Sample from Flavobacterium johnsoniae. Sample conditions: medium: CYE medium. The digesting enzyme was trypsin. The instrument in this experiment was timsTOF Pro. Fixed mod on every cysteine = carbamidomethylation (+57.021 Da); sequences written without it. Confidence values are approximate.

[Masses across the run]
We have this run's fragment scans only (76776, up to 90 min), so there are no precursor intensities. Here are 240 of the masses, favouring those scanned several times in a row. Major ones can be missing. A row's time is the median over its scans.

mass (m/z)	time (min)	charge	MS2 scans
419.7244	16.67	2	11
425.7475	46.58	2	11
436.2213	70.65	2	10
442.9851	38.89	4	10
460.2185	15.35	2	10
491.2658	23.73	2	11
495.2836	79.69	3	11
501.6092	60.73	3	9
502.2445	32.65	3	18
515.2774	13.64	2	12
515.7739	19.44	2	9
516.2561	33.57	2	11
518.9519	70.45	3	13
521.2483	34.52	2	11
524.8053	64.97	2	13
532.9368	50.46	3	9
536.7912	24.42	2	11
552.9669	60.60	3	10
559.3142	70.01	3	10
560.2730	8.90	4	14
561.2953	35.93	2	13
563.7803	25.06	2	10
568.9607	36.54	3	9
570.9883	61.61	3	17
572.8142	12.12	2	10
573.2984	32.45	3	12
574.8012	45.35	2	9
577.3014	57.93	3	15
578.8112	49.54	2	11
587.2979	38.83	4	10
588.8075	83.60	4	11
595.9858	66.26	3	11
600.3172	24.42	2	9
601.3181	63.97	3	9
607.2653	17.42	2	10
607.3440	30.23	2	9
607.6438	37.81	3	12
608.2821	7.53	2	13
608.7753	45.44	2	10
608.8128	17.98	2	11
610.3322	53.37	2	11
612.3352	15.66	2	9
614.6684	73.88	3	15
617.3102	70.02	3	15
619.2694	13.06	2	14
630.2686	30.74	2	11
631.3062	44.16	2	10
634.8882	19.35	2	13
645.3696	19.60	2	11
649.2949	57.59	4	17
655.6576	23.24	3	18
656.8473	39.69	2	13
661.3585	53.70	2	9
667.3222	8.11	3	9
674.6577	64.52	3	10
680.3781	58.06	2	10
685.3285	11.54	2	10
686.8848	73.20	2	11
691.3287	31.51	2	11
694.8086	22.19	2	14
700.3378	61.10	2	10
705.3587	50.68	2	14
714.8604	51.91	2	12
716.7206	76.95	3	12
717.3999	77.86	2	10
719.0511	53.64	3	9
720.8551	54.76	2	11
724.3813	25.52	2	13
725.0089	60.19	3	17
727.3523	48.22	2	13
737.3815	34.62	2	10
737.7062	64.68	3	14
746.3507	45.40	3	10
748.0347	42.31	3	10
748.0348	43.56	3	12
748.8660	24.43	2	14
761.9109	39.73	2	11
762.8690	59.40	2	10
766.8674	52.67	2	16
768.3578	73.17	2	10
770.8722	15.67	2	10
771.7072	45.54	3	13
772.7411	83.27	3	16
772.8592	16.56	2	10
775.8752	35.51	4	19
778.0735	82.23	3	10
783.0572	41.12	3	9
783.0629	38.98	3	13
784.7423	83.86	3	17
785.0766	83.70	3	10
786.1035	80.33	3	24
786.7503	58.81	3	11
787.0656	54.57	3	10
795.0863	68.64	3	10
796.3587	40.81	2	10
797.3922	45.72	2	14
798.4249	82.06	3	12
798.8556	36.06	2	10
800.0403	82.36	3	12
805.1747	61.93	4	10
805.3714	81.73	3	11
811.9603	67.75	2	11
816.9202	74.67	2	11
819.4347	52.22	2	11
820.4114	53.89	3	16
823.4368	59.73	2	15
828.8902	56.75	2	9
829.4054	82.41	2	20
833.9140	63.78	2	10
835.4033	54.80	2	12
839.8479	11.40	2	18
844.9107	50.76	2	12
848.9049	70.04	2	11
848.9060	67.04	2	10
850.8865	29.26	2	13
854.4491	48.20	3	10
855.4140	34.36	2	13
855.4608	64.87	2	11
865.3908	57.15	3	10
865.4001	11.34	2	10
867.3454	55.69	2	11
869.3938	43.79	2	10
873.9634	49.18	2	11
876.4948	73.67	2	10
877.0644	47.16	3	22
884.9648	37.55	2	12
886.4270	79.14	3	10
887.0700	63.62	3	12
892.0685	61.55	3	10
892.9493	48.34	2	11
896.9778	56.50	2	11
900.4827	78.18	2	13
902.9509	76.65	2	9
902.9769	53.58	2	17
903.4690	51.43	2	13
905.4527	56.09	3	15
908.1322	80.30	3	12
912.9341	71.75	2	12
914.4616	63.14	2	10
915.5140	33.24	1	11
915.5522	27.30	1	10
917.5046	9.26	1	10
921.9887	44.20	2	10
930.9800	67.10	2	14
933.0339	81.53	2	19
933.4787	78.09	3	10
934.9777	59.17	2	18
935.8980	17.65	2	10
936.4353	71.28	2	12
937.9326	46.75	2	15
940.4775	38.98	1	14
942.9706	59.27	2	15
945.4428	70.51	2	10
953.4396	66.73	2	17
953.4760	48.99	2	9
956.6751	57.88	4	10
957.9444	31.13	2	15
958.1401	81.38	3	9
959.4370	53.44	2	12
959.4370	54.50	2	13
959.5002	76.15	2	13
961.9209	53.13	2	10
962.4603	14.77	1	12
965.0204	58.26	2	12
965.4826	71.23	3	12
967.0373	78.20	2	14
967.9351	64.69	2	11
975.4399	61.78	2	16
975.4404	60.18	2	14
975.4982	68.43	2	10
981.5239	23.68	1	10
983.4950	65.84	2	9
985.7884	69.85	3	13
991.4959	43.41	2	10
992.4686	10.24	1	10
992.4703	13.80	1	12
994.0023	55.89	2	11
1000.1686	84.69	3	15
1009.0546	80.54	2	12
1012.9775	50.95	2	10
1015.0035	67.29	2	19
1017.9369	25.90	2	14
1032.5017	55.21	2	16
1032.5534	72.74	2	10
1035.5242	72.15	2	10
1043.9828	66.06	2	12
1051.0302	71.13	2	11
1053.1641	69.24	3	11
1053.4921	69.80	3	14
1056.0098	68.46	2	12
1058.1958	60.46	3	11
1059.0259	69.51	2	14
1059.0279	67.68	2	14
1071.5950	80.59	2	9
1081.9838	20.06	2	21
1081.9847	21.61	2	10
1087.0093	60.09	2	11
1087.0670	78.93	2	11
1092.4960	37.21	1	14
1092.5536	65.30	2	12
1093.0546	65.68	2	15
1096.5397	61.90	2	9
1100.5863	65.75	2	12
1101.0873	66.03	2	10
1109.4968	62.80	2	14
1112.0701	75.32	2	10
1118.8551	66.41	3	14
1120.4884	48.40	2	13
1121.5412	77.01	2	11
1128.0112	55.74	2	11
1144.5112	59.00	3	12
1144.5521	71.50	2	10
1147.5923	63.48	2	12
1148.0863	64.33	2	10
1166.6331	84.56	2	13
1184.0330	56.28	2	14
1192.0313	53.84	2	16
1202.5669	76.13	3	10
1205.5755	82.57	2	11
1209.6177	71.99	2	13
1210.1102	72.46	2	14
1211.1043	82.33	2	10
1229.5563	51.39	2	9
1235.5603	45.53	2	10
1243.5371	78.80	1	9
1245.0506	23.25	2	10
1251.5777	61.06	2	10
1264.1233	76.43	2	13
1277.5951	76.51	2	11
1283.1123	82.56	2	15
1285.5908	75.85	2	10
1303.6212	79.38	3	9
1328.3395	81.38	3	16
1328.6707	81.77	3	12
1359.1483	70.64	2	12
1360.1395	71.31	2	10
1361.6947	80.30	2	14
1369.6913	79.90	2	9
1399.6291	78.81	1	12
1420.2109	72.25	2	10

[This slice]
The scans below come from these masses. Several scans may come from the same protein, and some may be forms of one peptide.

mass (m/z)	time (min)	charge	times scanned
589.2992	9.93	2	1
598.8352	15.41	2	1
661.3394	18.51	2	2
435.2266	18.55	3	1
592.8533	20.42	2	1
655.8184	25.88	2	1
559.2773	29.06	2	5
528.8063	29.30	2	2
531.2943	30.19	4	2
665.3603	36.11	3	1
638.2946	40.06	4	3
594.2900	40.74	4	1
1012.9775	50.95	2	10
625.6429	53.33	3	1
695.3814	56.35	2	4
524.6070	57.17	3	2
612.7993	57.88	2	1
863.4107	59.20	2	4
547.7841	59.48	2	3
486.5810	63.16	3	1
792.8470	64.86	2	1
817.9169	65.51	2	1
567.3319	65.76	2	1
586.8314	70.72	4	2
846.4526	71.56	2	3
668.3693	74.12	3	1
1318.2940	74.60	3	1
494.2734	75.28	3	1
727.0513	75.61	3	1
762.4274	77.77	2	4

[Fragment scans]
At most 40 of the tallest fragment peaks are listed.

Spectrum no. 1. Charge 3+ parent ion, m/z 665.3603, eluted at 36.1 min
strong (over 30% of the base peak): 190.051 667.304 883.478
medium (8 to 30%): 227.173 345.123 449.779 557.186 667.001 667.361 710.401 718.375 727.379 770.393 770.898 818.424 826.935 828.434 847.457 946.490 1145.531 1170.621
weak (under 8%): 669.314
Fragment annotation:
847.46 y7
1170.62 y10
770.39 y14^2+
826.94 y15^2+
883.48 y16^2+
710.40 b7
818.42 y15-17^2+
770.90 y14^2+ iso1
Rank 1: VEILSPANHSVEVNTEKK
Chance of being right: 0.90

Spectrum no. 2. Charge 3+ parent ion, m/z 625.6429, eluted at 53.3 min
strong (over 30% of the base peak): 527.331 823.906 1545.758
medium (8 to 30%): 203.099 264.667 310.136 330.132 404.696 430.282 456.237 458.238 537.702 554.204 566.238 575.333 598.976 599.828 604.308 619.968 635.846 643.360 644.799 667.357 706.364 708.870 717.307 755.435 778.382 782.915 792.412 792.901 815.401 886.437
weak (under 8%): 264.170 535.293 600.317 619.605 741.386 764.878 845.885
Fragment annotation:
430.28 y4
527.33 y5
264.17 y5^2+
755.44 y7
599.83 y11^2+
708.87 y13^2+
1545.76 y14
823.91 y15^2+
764.88 y14-17^2+
815.40 y15-17^2+
604.31 precursor-64^3+
619.97 precursor-17^3+
330.13 int. AEE
Rank 1: DLTEM[Oxidation]AEEGKLDPVVGR
Chance of being right: 0.90

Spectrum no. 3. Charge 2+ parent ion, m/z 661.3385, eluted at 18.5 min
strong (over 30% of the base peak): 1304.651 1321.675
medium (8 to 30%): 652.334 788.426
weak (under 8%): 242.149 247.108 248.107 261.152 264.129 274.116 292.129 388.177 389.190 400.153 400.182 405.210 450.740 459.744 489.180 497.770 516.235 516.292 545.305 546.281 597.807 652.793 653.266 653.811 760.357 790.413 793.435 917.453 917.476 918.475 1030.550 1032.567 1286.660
Fragment annotation:
545.31 y5
788.43 y7
917.48 y8
1030.55 y9
292.13 b2
405.21 b3
389.19 b6^2+
274.12 b2-18
760.36 b6-17
264.13 a2
652.33 precursor-18^2+
1321.68 precursor
242.15 int. GAL
Rank 1: QYIEKDGALER
Chance of being right: 0.90

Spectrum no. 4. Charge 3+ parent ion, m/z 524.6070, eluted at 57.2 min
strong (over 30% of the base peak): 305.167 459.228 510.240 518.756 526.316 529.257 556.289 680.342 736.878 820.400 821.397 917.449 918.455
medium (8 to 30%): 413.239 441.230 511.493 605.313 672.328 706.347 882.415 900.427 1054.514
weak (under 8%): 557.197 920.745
Fragment annotation:
605.31 y5
706.35 y6
820.40 y7
917.45 y8
459.23 y8^2+
1054.51 y9
900.43 y8-17
518.76 y9-18^2+
Rank 1: TLGFVHPNTGELMR
Chance of being right: 0.90

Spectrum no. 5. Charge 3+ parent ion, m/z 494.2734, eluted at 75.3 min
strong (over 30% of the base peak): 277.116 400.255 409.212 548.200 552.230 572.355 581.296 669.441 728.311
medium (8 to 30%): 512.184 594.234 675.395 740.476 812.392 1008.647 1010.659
Fragment annotation:
400.26 y4
669.44 y7
740.48 y8
812.39 b7
Rank 1: TTFDYLAVGIPVGK
Chance of being right: 0.60

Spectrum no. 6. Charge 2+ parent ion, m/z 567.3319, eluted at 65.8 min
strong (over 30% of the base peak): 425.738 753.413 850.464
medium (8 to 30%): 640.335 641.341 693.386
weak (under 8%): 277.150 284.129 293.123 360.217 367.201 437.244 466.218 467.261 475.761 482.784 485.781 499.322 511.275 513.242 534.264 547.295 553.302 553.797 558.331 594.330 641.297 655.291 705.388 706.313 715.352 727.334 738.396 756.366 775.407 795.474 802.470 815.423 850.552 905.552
Fragment annotation:
367.20 y3
553.30 y5
277.15 y5^2+
640.34 y6
753.41 y7
850.46 y8
425.74 y8^2+
558.33 precursor-18^2+
Rank 1: GLIPLSSVGYK
Chance of being right: 0.99

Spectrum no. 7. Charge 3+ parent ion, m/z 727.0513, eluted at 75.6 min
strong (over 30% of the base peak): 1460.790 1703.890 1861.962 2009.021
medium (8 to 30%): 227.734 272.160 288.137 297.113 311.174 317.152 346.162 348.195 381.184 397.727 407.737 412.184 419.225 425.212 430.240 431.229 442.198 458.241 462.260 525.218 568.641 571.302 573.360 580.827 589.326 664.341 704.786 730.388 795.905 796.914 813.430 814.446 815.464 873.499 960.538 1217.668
Fragment annotation:
873.50 y7
960.54 y8
580.83 y10^2+
1217.67 y11
730.39 y14^2+
795.91 y15^2+
1703.89 y16
1861.96 y18
2009.02 y19
589.33 b6
458.24 b5-18
272.16 int. SAL
419.23 int. IFSA
Rank 1: GIFSALMGNAGTVSQEDLLKK
Chance of being right: 0.90

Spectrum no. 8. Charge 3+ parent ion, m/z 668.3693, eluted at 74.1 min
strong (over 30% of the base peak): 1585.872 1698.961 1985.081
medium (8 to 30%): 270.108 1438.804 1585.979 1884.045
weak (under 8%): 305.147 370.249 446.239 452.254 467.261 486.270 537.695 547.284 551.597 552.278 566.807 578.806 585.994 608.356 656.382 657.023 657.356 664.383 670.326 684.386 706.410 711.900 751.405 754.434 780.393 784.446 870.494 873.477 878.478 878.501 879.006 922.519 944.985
Fragment annotation:
305.15 y3
370.25 b4
1438.80 b14
1585.87 b15
1698.96 b16
878.50 b17^2+
1884.05 b18
547.28 y5-18
751.41 y14-17^2+
467.26 b5-18
452.25 b9-18^2+
784.45 b15-18^2+
446.24 int. FLGQ
879.01 b17^2+ iso1
Rank 1: AGLKDPNKPIGSFIFLGQT
Chance of being right: 0.75

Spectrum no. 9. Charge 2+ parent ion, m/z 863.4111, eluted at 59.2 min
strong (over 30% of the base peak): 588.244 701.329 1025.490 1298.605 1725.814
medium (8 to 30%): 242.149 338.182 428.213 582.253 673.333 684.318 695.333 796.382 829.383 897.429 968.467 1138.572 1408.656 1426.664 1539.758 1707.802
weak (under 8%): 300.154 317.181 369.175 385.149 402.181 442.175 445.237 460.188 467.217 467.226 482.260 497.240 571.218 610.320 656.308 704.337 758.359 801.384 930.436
Fragment annotation:
338.18 y2
467.23 y3
582.25 y4
695.33 y5
796.38 y6
897.43 y7
968.47 y8
1025.49 y9
1138.57 y10
1298.61 y11
1426.66 y12
1539.76 y13
300.15 b3
428.21 b4
588.24 b5
701.33 b6
829.38 b8
930.44 b9
1408.66 y12-18
571.22 b5-17
673.33 a6
1725.81 precursor
242.15 int. IQ
402.18 int. IQC
Rank 1: GEIQCIGATTLDEYR
Chance of being right: 0.99

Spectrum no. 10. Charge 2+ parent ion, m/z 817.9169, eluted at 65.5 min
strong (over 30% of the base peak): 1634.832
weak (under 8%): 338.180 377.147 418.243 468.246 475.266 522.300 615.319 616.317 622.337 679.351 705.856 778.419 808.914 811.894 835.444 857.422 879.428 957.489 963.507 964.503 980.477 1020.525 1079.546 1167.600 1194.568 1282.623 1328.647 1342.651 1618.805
Fragment annotation:
418.24 y4
475.27 y5
622.34 y6
679.35 y7
778.42 y8
835.44 y9
963.51 y10
1020.53 y11
1167.60 y12
1282.62 y13
705.86 y14^2+
468.25 b4
615.32 b5
857.42 b8
808.91 precursor-18^2+
1634.83 precursor
964.50 y10 iso1
Rank 1: [Gln->pyro-Glu]-QLKDFGQGVGFGTAAR
Chance of being right: 0.99

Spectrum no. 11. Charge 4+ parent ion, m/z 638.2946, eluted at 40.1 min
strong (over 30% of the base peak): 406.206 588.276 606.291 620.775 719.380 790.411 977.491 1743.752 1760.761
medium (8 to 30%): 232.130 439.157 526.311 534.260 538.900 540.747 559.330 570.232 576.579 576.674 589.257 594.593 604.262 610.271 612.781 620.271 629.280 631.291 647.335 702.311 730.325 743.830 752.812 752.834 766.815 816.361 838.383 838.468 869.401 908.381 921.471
Fragment annotation:
406.21 y3
606.29 y5
719.38 y6
790.41 y7
588.28 y15^3+
620.27 b10^2+
816.36 b13^2+
1760.76 b14
589.26 y5-17
743.83 b12-17^2+
1743.75 b14-17
Rank 1: DKYEDHHNVTYTQEAIEACVK
Chance of being right: 0.90

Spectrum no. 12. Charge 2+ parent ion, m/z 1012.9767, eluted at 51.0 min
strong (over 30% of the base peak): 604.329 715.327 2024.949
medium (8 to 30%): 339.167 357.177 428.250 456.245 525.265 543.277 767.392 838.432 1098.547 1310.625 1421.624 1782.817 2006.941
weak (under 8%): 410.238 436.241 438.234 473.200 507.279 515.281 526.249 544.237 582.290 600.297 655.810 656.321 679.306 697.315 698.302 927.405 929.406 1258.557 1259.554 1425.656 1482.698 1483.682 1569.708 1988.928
Fragment annotation:
436.24 y4
507.28 y5
604.33 y6
767.39 y7
838.43 y8
1098.55 y10
1310.63 y12
655.81 y12^2+
1425.66 y13
1569.71 y15
1782.82 y17
357.18 b3
456.25 b4
543.28 b5
600.30 b6
715.33 b7
927.41 b9
1258.56 b12
1421.62 b13
339.17 b3-18
438.23 b4-18
525.27 b5-18
526.25 b5-17
582.29 b6-18
697.32 b7-18
698.30 b7-17
428.25 a4
515.28 a5
2024.95 precursor
473.20 int. PDPY
544.24 int. PDPYA
1259.55 b12 iso1
Rank 1: EINVSGDPDPYAYPASTTK
Chance of being right: 0.99

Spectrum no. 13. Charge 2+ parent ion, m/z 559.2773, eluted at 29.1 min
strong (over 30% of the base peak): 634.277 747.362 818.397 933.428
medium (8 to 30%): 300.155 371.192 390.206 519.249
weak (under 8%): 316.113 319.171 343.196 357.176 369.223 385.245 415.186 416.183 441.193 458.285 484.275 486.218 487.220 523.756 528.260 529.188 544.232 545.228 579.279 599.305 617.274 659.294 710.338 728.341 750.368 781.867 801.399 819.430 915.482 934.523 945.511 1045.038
Fragment annotation:
319.17 y3
390.21 y4
519.25 y5
634.28 y6
747.36 y7
818.40 y8
933.43 y9
523.76 y10^2+
300.16 b3
371.19 b4
484.28 b5
599.31 b6
728.34 b7
710.34 b7-18
343.20 a4
316.11 int. DEA
Rank 1: AIDALDEAGSR
Chance of being right: 0.99

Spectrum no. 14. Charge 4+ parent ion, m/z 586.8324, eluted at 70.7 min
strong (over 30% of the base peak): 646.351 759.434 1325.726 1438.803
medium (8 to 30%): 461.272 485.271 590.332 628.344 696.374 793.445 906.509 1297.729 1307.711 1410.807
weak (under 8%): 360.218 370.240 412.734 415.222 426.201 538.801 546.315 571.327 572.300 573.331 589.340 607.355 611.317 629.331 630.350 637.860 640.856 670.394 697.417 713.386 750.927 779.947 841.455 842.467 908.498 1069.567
Fragment annotation:
360.22 y4
461.27 y5
589.34 y6
646.35 y7
759.43 y8
906.51 y9
370.24 b4
485.27 b5
696.37 b7
412.73 b8^2+
546.32 b11^2+
1325.73 b13
1438.80 b14
793.45 b15^2+
571.33 y6-18
572.30 y6-17
628.34 y7-18
629.33 y7-17
1307.71 b13-18
841.46 b16-17^2+
1297.73 a13
1410.81 a14
607.36 int. PNKPIG
Rank 1: AGLKDPNKPIGSFIFLGQTGVGK
Chance of being right: 0.99

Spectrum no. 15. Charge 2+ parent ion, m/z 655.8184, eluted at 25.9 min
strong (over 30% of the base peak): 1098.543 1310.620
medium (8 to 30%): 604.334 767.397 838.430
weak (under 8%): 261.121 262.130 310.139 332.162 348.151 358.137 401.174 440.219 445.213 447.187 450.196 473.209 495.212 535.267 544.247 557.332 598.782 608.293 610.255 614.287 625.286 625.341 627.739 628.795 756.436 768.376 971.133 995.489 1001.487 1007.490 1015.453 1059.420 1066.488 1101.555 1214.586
Compared with scan 12, the neutral mass is about 714.32 Da lighter. Shared peaks include that scan's y6, y7, y8 and y10. Shifted by that mass: that scan's b12 to 544.25 (b5 here).
Fragment annotation:
604.33 y6
767.40 y7
838.43 y8
1001.49 y9
1098.54 y10
310.14 b3
473.21 b4
544.25 b5
598.78 y11-17^2+
445.21 a4
1310.62 precursor
332.16 int. PYA
447.19 int. DPYA
Rank 1: PDPYAYPASTTK
Chance of being right: 0.90

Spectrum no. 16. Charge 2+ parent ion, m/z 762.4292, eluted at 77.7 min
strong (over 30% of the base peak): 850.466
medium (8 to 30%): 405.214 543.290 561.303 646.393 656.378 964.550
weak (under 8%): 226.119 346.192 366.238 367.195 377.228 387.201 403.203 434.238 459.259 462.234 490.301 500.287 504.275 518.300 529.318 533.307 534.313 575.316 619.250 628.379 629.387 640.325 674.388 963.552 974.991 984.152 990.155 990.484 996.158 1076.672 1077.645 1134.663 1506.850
Against scan 6, this peptide measures about 390.19 Da heavier. Recurring here: scan 6's y3, y6 and y8.
Fragment annotation:
367.20 y3
640.33 y6
850.47 y8
963.55 y9
561.30 b6
674.39 b7
226.12 b3-18
543.29 b6-18
656.38 b7-18
533.31 a6
646.39 a7
405.21 int. SFGL
Rank 1: GVSFGLIPLSSVGYK
Chance of being right: 0.90

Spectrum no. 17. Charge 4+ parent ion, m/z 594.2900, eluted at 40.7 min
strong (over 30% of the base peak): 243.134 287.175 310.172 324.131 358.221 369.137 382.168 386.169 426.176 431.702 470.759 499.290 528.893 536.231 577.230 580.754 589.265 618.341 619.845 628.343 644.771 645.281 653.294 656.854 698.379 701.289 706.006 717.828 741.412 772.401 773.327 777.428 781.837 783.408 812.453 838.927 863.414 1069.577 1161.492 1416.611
Fragment annotation:
618.34 y5
431.70 y7^2+
589.27 y9^2+
653.29 y10^2+
717.83 y11^2+
781.84 y12^2+
243.13 b2
741.41 b7
812.45 b8
470.76 b9^2+
580.75 y9-17^2+
644.77 y10-17^2+
1416.61 y11-18
773.33 y12-17^2+
386.17 int. QEQ
Rank 1: IEKDLAAAQEQWEEDSKNNR
Chance of being right: 0.90

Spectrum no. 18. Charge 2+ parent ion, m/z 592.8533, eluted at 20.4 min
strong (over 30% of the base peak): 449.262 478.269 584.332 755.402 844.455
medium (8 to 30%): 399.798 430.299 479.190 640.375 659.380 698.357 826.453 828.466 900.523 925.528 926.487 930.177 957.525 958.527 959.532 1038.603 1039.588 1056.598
Fragment annotation:
430.30 y4
659.38 y6
844.46 y8
957.53 y9
1056.60 y10
640.38 b6
755.40 b7
826.45 b8
925.53 b9
1038.60 b10
1039.59 y10-17
584.33 precursor-17^2+
Rank 1: KVIGQNDAVLK
Chance of being right: 0.99

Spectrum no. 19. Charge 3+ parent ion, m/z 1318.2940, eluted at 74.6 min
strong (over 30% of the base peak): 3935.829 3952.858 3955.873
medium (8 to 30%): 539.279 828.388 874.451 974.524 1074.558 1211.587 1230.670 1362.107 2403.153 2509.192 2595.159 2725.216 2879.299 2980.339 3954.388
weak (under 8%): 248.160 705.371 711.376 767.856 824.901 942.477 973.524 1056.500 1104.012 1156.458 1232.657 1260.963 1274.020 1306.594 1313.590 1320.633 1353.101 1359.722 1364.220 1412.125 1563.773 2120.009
Fragment annotation:
248.16 y2
539.28 y4
828.39 y7
1056.50 y9
2595.16 y25
1362.11 y26^2+
2879.30 y28
2980.34 y29
874.45 b8
973.52 b9
1074.56 b10
1230.67 b12
2120.01 b21
1353.10 y26-18^2+
2403.15 b24-18
3952.86 precursor
Rank 1: ITTTSIEQVTGVQN[Deamidated]GTSESNASTLSGANFDLGTMYQTK
Chance of being right: 0.65
Alternatives: ITTTSIEQVTGVQNGTSESN[Deamidated]ASTLSGANFDLGTMYQTK [0.10]

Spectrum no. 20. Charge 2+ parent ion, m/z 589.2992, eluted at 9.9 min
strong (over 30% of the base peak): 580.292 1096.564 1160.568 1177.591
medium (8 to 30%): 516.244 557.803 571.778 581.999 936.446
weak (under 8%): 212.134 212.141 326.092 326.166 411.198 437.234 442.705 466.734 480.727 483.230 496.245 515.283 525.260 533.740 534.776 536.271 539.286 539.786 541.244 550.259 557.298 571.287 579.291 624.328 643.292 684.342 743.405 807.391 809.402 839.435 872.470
Fragment annotation:
579.29 y4
807.39 y6
936.45 y7
525.26 y8^2+
516.24 b8^2+
743.41 y6-64
557.30 precursor-64^2+
580.29 precursor-18^2+
1177.59 precursor
Rank 1: QLEEVREM[Oxidation]K
Chance of being right: 0.99

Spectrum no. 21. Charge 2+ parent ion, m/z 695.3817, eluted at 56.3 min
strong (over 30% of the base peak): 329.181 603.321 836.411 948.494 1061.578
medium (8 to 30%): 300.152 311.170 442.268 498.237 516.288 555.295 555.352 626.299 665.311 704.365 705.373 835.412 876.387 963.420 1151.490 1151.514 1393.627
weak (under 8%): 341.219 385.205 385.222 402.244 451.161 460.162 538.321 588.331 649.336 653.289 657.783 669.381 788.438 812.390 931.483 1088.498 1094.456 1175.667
Fragment annotation:
402.24 y4
516.29 y5
603.32 y6
704.37 y7
835.41 y8
948.49 y9
1061.58 y10
329.18 b3
442.27 b4
555.35 b5
385.22 y4-17
931.48 y9-17
311.17 b3-18
538.32 b5-17
Rank 1: NTIIIMTSNVGAR
Chance of being right: 0.99

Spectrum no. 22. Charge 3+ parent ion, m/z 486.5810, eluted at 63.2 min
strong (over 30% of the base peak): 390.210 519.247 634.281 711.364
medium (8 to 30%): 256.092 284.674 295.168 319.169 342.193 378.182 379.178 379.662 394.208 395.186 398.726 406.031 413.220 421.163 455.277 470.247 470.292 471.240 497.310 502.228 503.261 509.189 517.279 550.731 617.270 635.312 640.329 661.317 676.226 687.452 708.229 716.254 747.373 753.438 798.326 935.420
Against scan 13, this peptide measures about 340.18 Da heavier. Shared peaks include scan 13's y3, y4, y5, y6 and y7. Shifted by that mass: scan 13's b3 to 640.33 (b6 here), b4 to 711.36 (b7 here).
Fragment annotation:
319.17 y3
390.21 y4
519.25 y5
634.28 y6
747.37 y7
640.33 b6
711.36 b7
470.25 b9^2+
502.23 y5-17
394.21 b4-18
395.19 b4-17
Rank 1: PDKAIDALDEAGSR
Chance of being right: 0.90

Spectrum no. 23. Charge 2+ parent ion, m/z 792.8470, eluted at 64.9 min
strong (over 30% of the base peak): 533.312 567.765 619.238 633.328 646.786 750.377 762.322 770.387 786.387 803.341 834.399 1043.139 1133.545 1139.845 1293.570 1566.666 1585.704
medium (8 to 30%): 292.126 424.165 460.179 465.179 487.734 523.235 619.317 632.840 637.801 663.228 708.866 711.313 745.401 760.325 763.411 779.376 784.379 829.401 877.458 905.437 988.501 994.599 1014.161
Fragment annotation:
533.31 y4
834.40 y7
905.44 y8
1133.55 y10
1293.57 y11
292.13 b2
663.23 b5-17
424.17 a3
Rank 1: QYCPMADADWLSK
Chance of being right: 0.90

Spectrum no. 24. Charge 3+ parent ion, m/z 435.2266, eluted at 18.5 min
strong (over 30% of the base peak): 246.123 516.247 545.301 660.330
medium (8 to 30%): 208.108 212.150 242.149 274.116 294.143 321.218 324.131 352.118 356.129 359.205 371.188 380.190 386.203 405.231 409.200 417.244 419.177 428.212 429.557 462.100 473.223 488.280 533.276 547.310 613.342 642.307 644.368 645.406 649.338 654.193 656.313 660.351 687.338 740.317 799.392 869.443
Fragment annotation:
417.24 y3
488.28 y4
545.30 y5
660.33 y6
516.25 b4
380.19 b6^2+
386.20 y7-17^2+
274.12 b2-18
371.19 b6-18^2+
429.56 precursor-17^3+
242.15 int. GAL
Rank 1: QYIE[Dehydrated]KDGALER
Chance of being right: 0.75

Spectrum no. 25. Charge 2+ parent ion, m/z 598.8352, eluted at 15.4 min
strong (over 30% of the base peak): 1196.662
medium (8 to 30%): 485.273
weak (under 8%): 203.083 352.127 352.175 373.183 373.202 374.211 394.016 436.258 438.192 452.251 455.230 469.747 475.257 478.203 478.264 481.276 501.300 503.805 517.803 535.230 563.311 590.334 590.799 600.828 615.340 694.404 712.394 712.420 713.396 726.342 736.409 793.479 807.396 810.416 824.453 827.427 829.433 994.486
Fragment annotation:
373.20 y4
501.30 y5
615.34 y6
712.39 y7
827.43 y8
478.26 y9^2+
563.31 y11^2+
485.27 b5
824.45 b8
517.80 b10^2+
469.75 y9-17^2+
452.25 b9-18^2+
590.33 precursor-17^2+
1196.66 precursor
Rank 1: AGLKDPNKPIGS
Chance of being right: 0.99

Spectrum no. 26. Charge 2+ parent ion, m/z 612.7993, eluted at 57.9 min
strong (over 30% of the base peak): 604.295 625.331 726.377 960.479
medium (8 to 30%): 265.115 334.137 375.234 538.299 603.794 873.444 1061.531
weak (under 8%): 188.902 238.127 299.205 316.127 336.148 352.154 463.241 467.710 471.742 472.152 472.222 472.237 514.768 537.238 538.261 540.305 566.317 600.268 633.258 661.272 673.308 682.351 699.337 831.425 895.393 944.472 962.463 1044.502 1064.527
Fragment annotation:
375.23 y3
538.30 y4
625.33 y5
726.38 y6
873.44 y7
960.48 y8
1061.53 y9
265.12 b2
352.15 b3
600.27 b5
471.74 y8-18^2+
472.24 y8-17^2+
1044.50 y9-17
334.14 b3-18
603.79 precursor-18^2+
604.30 precursor-17^2+
Rank 1: YTSFTSYLSR
Chance of being right: 0.99

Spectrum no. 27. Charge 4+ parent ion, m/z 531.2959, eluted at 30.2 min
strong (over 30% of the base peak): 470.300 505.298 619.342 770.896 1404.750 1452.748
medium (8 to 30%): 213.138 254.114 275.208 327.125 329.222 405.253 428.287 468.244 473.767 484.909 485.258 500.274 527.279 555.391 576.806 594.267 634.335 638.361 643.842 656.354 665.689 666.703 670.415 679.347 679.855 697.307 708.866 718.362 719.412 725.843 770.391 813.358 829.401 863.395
Fragment annotation:
275.21 y2
505.30 y4
619.34 y5
473.77 y8^2+
1452.75 y13
770.39 y14^2+
470.30 b4
670.42 b6
638.36 b12^2+
1404.75 b13
576.81 y10-18^2+
718.36 y13-17^2+
329.22 a3
Rank 1: KVEILSPANHSVEVNTEKK
Chance of being right: 0.99

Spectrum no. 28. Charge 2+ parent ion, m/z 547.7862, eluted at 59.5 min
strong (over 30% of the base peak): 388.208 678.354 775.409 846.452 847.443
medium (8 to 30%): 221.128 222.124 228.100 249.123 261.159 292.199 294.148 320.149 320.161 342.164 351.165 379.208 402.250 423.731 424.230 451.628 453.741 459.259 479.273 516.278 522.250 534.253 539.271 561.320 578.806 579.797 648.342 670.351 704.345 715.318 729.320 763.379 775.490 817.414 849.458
Fragment annotation:
402.25 y3
678.35 y5
775.41 y6
388.21 y6^2+
846.45 y7
423.73 y7^2+
249.12 b2
320.16 b3
379.21 y6-18^2+
221.13 a2
539.27 precursor-17^2+
261.16 int. FL
424.23 y7^2+ iso1
Rank 1: TFAPEFLNR
Chance of being right: 0.98

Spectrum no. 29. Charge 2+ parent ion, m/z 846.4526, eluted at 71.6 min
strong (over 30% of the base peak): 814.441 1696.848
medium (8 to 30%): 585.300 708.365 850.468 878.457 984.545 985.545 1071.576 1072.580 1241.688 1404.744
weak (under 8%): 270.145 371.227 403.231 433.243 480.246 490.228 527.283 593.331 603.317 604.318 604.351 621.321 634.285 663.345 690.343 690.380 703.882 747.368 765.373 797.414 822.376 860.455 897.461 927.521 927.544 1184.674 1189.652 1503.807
Fragment annotation: no assignments
Rank 1: no confident match

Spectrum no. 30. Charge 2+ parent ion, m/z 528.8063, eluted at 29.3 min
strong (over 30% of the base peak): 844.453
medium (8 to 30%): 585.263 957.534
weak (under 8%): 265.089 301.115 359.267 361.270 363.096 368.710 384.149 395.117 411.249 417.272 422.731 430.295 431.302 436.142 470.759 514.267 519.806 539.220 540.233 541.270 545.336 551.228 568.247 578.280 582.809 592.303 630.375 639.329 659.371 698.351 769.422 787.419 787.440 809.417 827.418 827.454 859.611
Compared with scan 18, the neutral mass is about 128.09 Da lighter. The peaks in common include that scan's y4, y6, y8 and y9. Moved by the same mass: scan 18's b8 to 698.35 (b7 here).
Fragment annotation:
359.27 y3
430.30 y4
545.34 y5
659.37 y6
787.44 y7
844.45 y8
422.73 y8^2+
957.53 y9
698.35 b7
769.42 y7-18
827.42 y8-17
470.76 y9-17^2+
519.81 precursor-18^2+
301.12 int. NDA
Rank 1: VIGQNDAVLK
Chance of being right: 0.99

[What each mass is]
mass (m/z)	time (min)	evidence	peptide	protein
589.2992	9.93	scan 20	QLEEVREM[Oxidation]K	ATPase AAA-2 domain protein (A5FGR7)
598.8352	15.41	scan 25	AGLKDPNKPIGS	ATPase AAA-2 domain protein (A5FGR7)
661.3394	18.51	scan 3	QYIEKDGALER	ATPase AAA-2 domain protein (A5FGR7)
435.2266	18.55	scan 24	QYIE[Dehydrated]KDGALER (uncertain)	ATPase AAA-2 domain protein (A5FGR7), if the peptide is right
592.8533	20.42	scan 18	KVIGQNDAVLK	ATPase AAA-2 domain protein (A5FGR7)
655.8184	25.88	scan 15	PDPYAYPASTTK	Long-chain fatty acid transport protein (A5FK27)
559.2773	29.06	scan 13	AIDALDEAGSR	ATPase AAA-2 domain protein (A5FGR7)
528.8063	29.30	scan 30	VIGQNDAVLK	ATPase AAA-2 domain protein (A5FGR7)
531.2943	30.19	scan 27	KVEILSPANHSVEVNTEKK	ATPase AAA-2 domain protein (A5FGR7)
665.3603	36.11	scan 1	VEILSPANHSVEVNTEKK	ATPase AAA-2 domain protein (A5FGR7)
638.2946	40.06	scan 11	DKYEDHHNVTYTQEAIEACVK	ATPase AAA-2 domain protein (A5FGR7)
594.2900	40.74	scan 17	IEKDLAAAQEQWEEDSKNNR	ATPase AAA-2 domain protein (A5FGR7)
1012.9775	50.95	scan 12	EINVSGDPDPYAYPASTTK	Long-chain fatty acid transport protein (A5FK27)
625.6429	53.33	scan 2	DLTEM[Oxidation]AEEGKLDPVVGR	ATPase AAA-2 domain protein (A5FGR7)
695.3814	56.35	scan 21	NTIIIMTSNVGAR	ATPase AAA-2 domain protein (A5FGR7)
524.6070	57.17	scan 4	TLGFVHPNTGELMR	Pseudouridine synthase (A0A1M5M353)
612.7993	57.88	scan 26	YTSFTSYLSR	Long-chain fatty acid transport protein (A5FK27)
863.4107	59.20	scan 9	GEIQCIGATTLDEYR	ATPase AAA-2 domain protein (A5FGR7)
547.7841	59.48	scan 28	TFAPEFLNR	ATPase AAA-2 domain protein (A5FGR7)
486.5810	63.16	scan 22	PDKAIDALDEAGSR	ATPase AAA-2 domain protein (A5FGR7)
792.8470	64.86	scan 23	QYCPMADADWLSK	DUF3347 domain-containing protein (A0A1M5KQ10)
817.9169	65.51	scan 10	[Gln->pyro-Glu]-QLKDFGQGVGFGTAAR	ATPase AAA-2 domain protein (A5FGR7)
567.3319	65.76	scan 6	GLIPLSSVGYK	Long-chain fatty acid transport protein (A5FK27)
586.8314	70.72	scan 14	AGLKDPNKPIGSFIFLGQTGVGK	ATPase AAA-2 domain protein (A5FGR7)
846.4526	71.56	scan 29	unknown	-
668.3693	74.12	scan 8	AGLKDPNKPIGSFIFLGQT (uncertain)	ATPase AAA-2 domain protein (A5FGR7), if the peptide is right
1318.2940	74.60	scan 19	ITTTSIEQVTGVQN[Deamidated]GTSESNASTLSGANFDLGTMYQTK (uncertain)	Long-chain fatty acid transport protein (A5FK27), if the peptide is right
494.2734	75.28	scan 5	TTFDYLAVGIPVGK (uncertain)	Long-chain fatty acid transport protein (A5FK27), if the peptide is right
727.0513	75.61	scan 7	GIFSALMGNAGTVSQEDLLKK	PH domain-containing protein (A0A1M5KTL5)
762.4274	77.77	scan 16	GVSFGLIPLSSVGYK	Long-chain fatty acid transport protein (A5FK27)

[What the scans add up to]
- Scans 1, 2, 3, 9, 10, 11, 13, 14, 17, 18, 20, 21, 22, 25, 27, 28 and 30: 17 peptides of ATPase AAA-2 domain protein (Fjoh_2583, A5FGR7). These scans cover residues 62-80, 199-215, 337-362, 386-406, 418-431, 449-457, 479-498, 539-549, 559-581, 681-709 and 728-736 of its 848 residues. Scans 8 and 24 may belong here too.
- Scans 6, 12, 15, 16 and 26: 5 peptides of Long-chain fatty acid transport protein (Fjoh_1412, A5FK27). These scans cover residues 112-126, 239-257 and 318-327 of its 409 residues. Scans 5 and 19 may belong here too.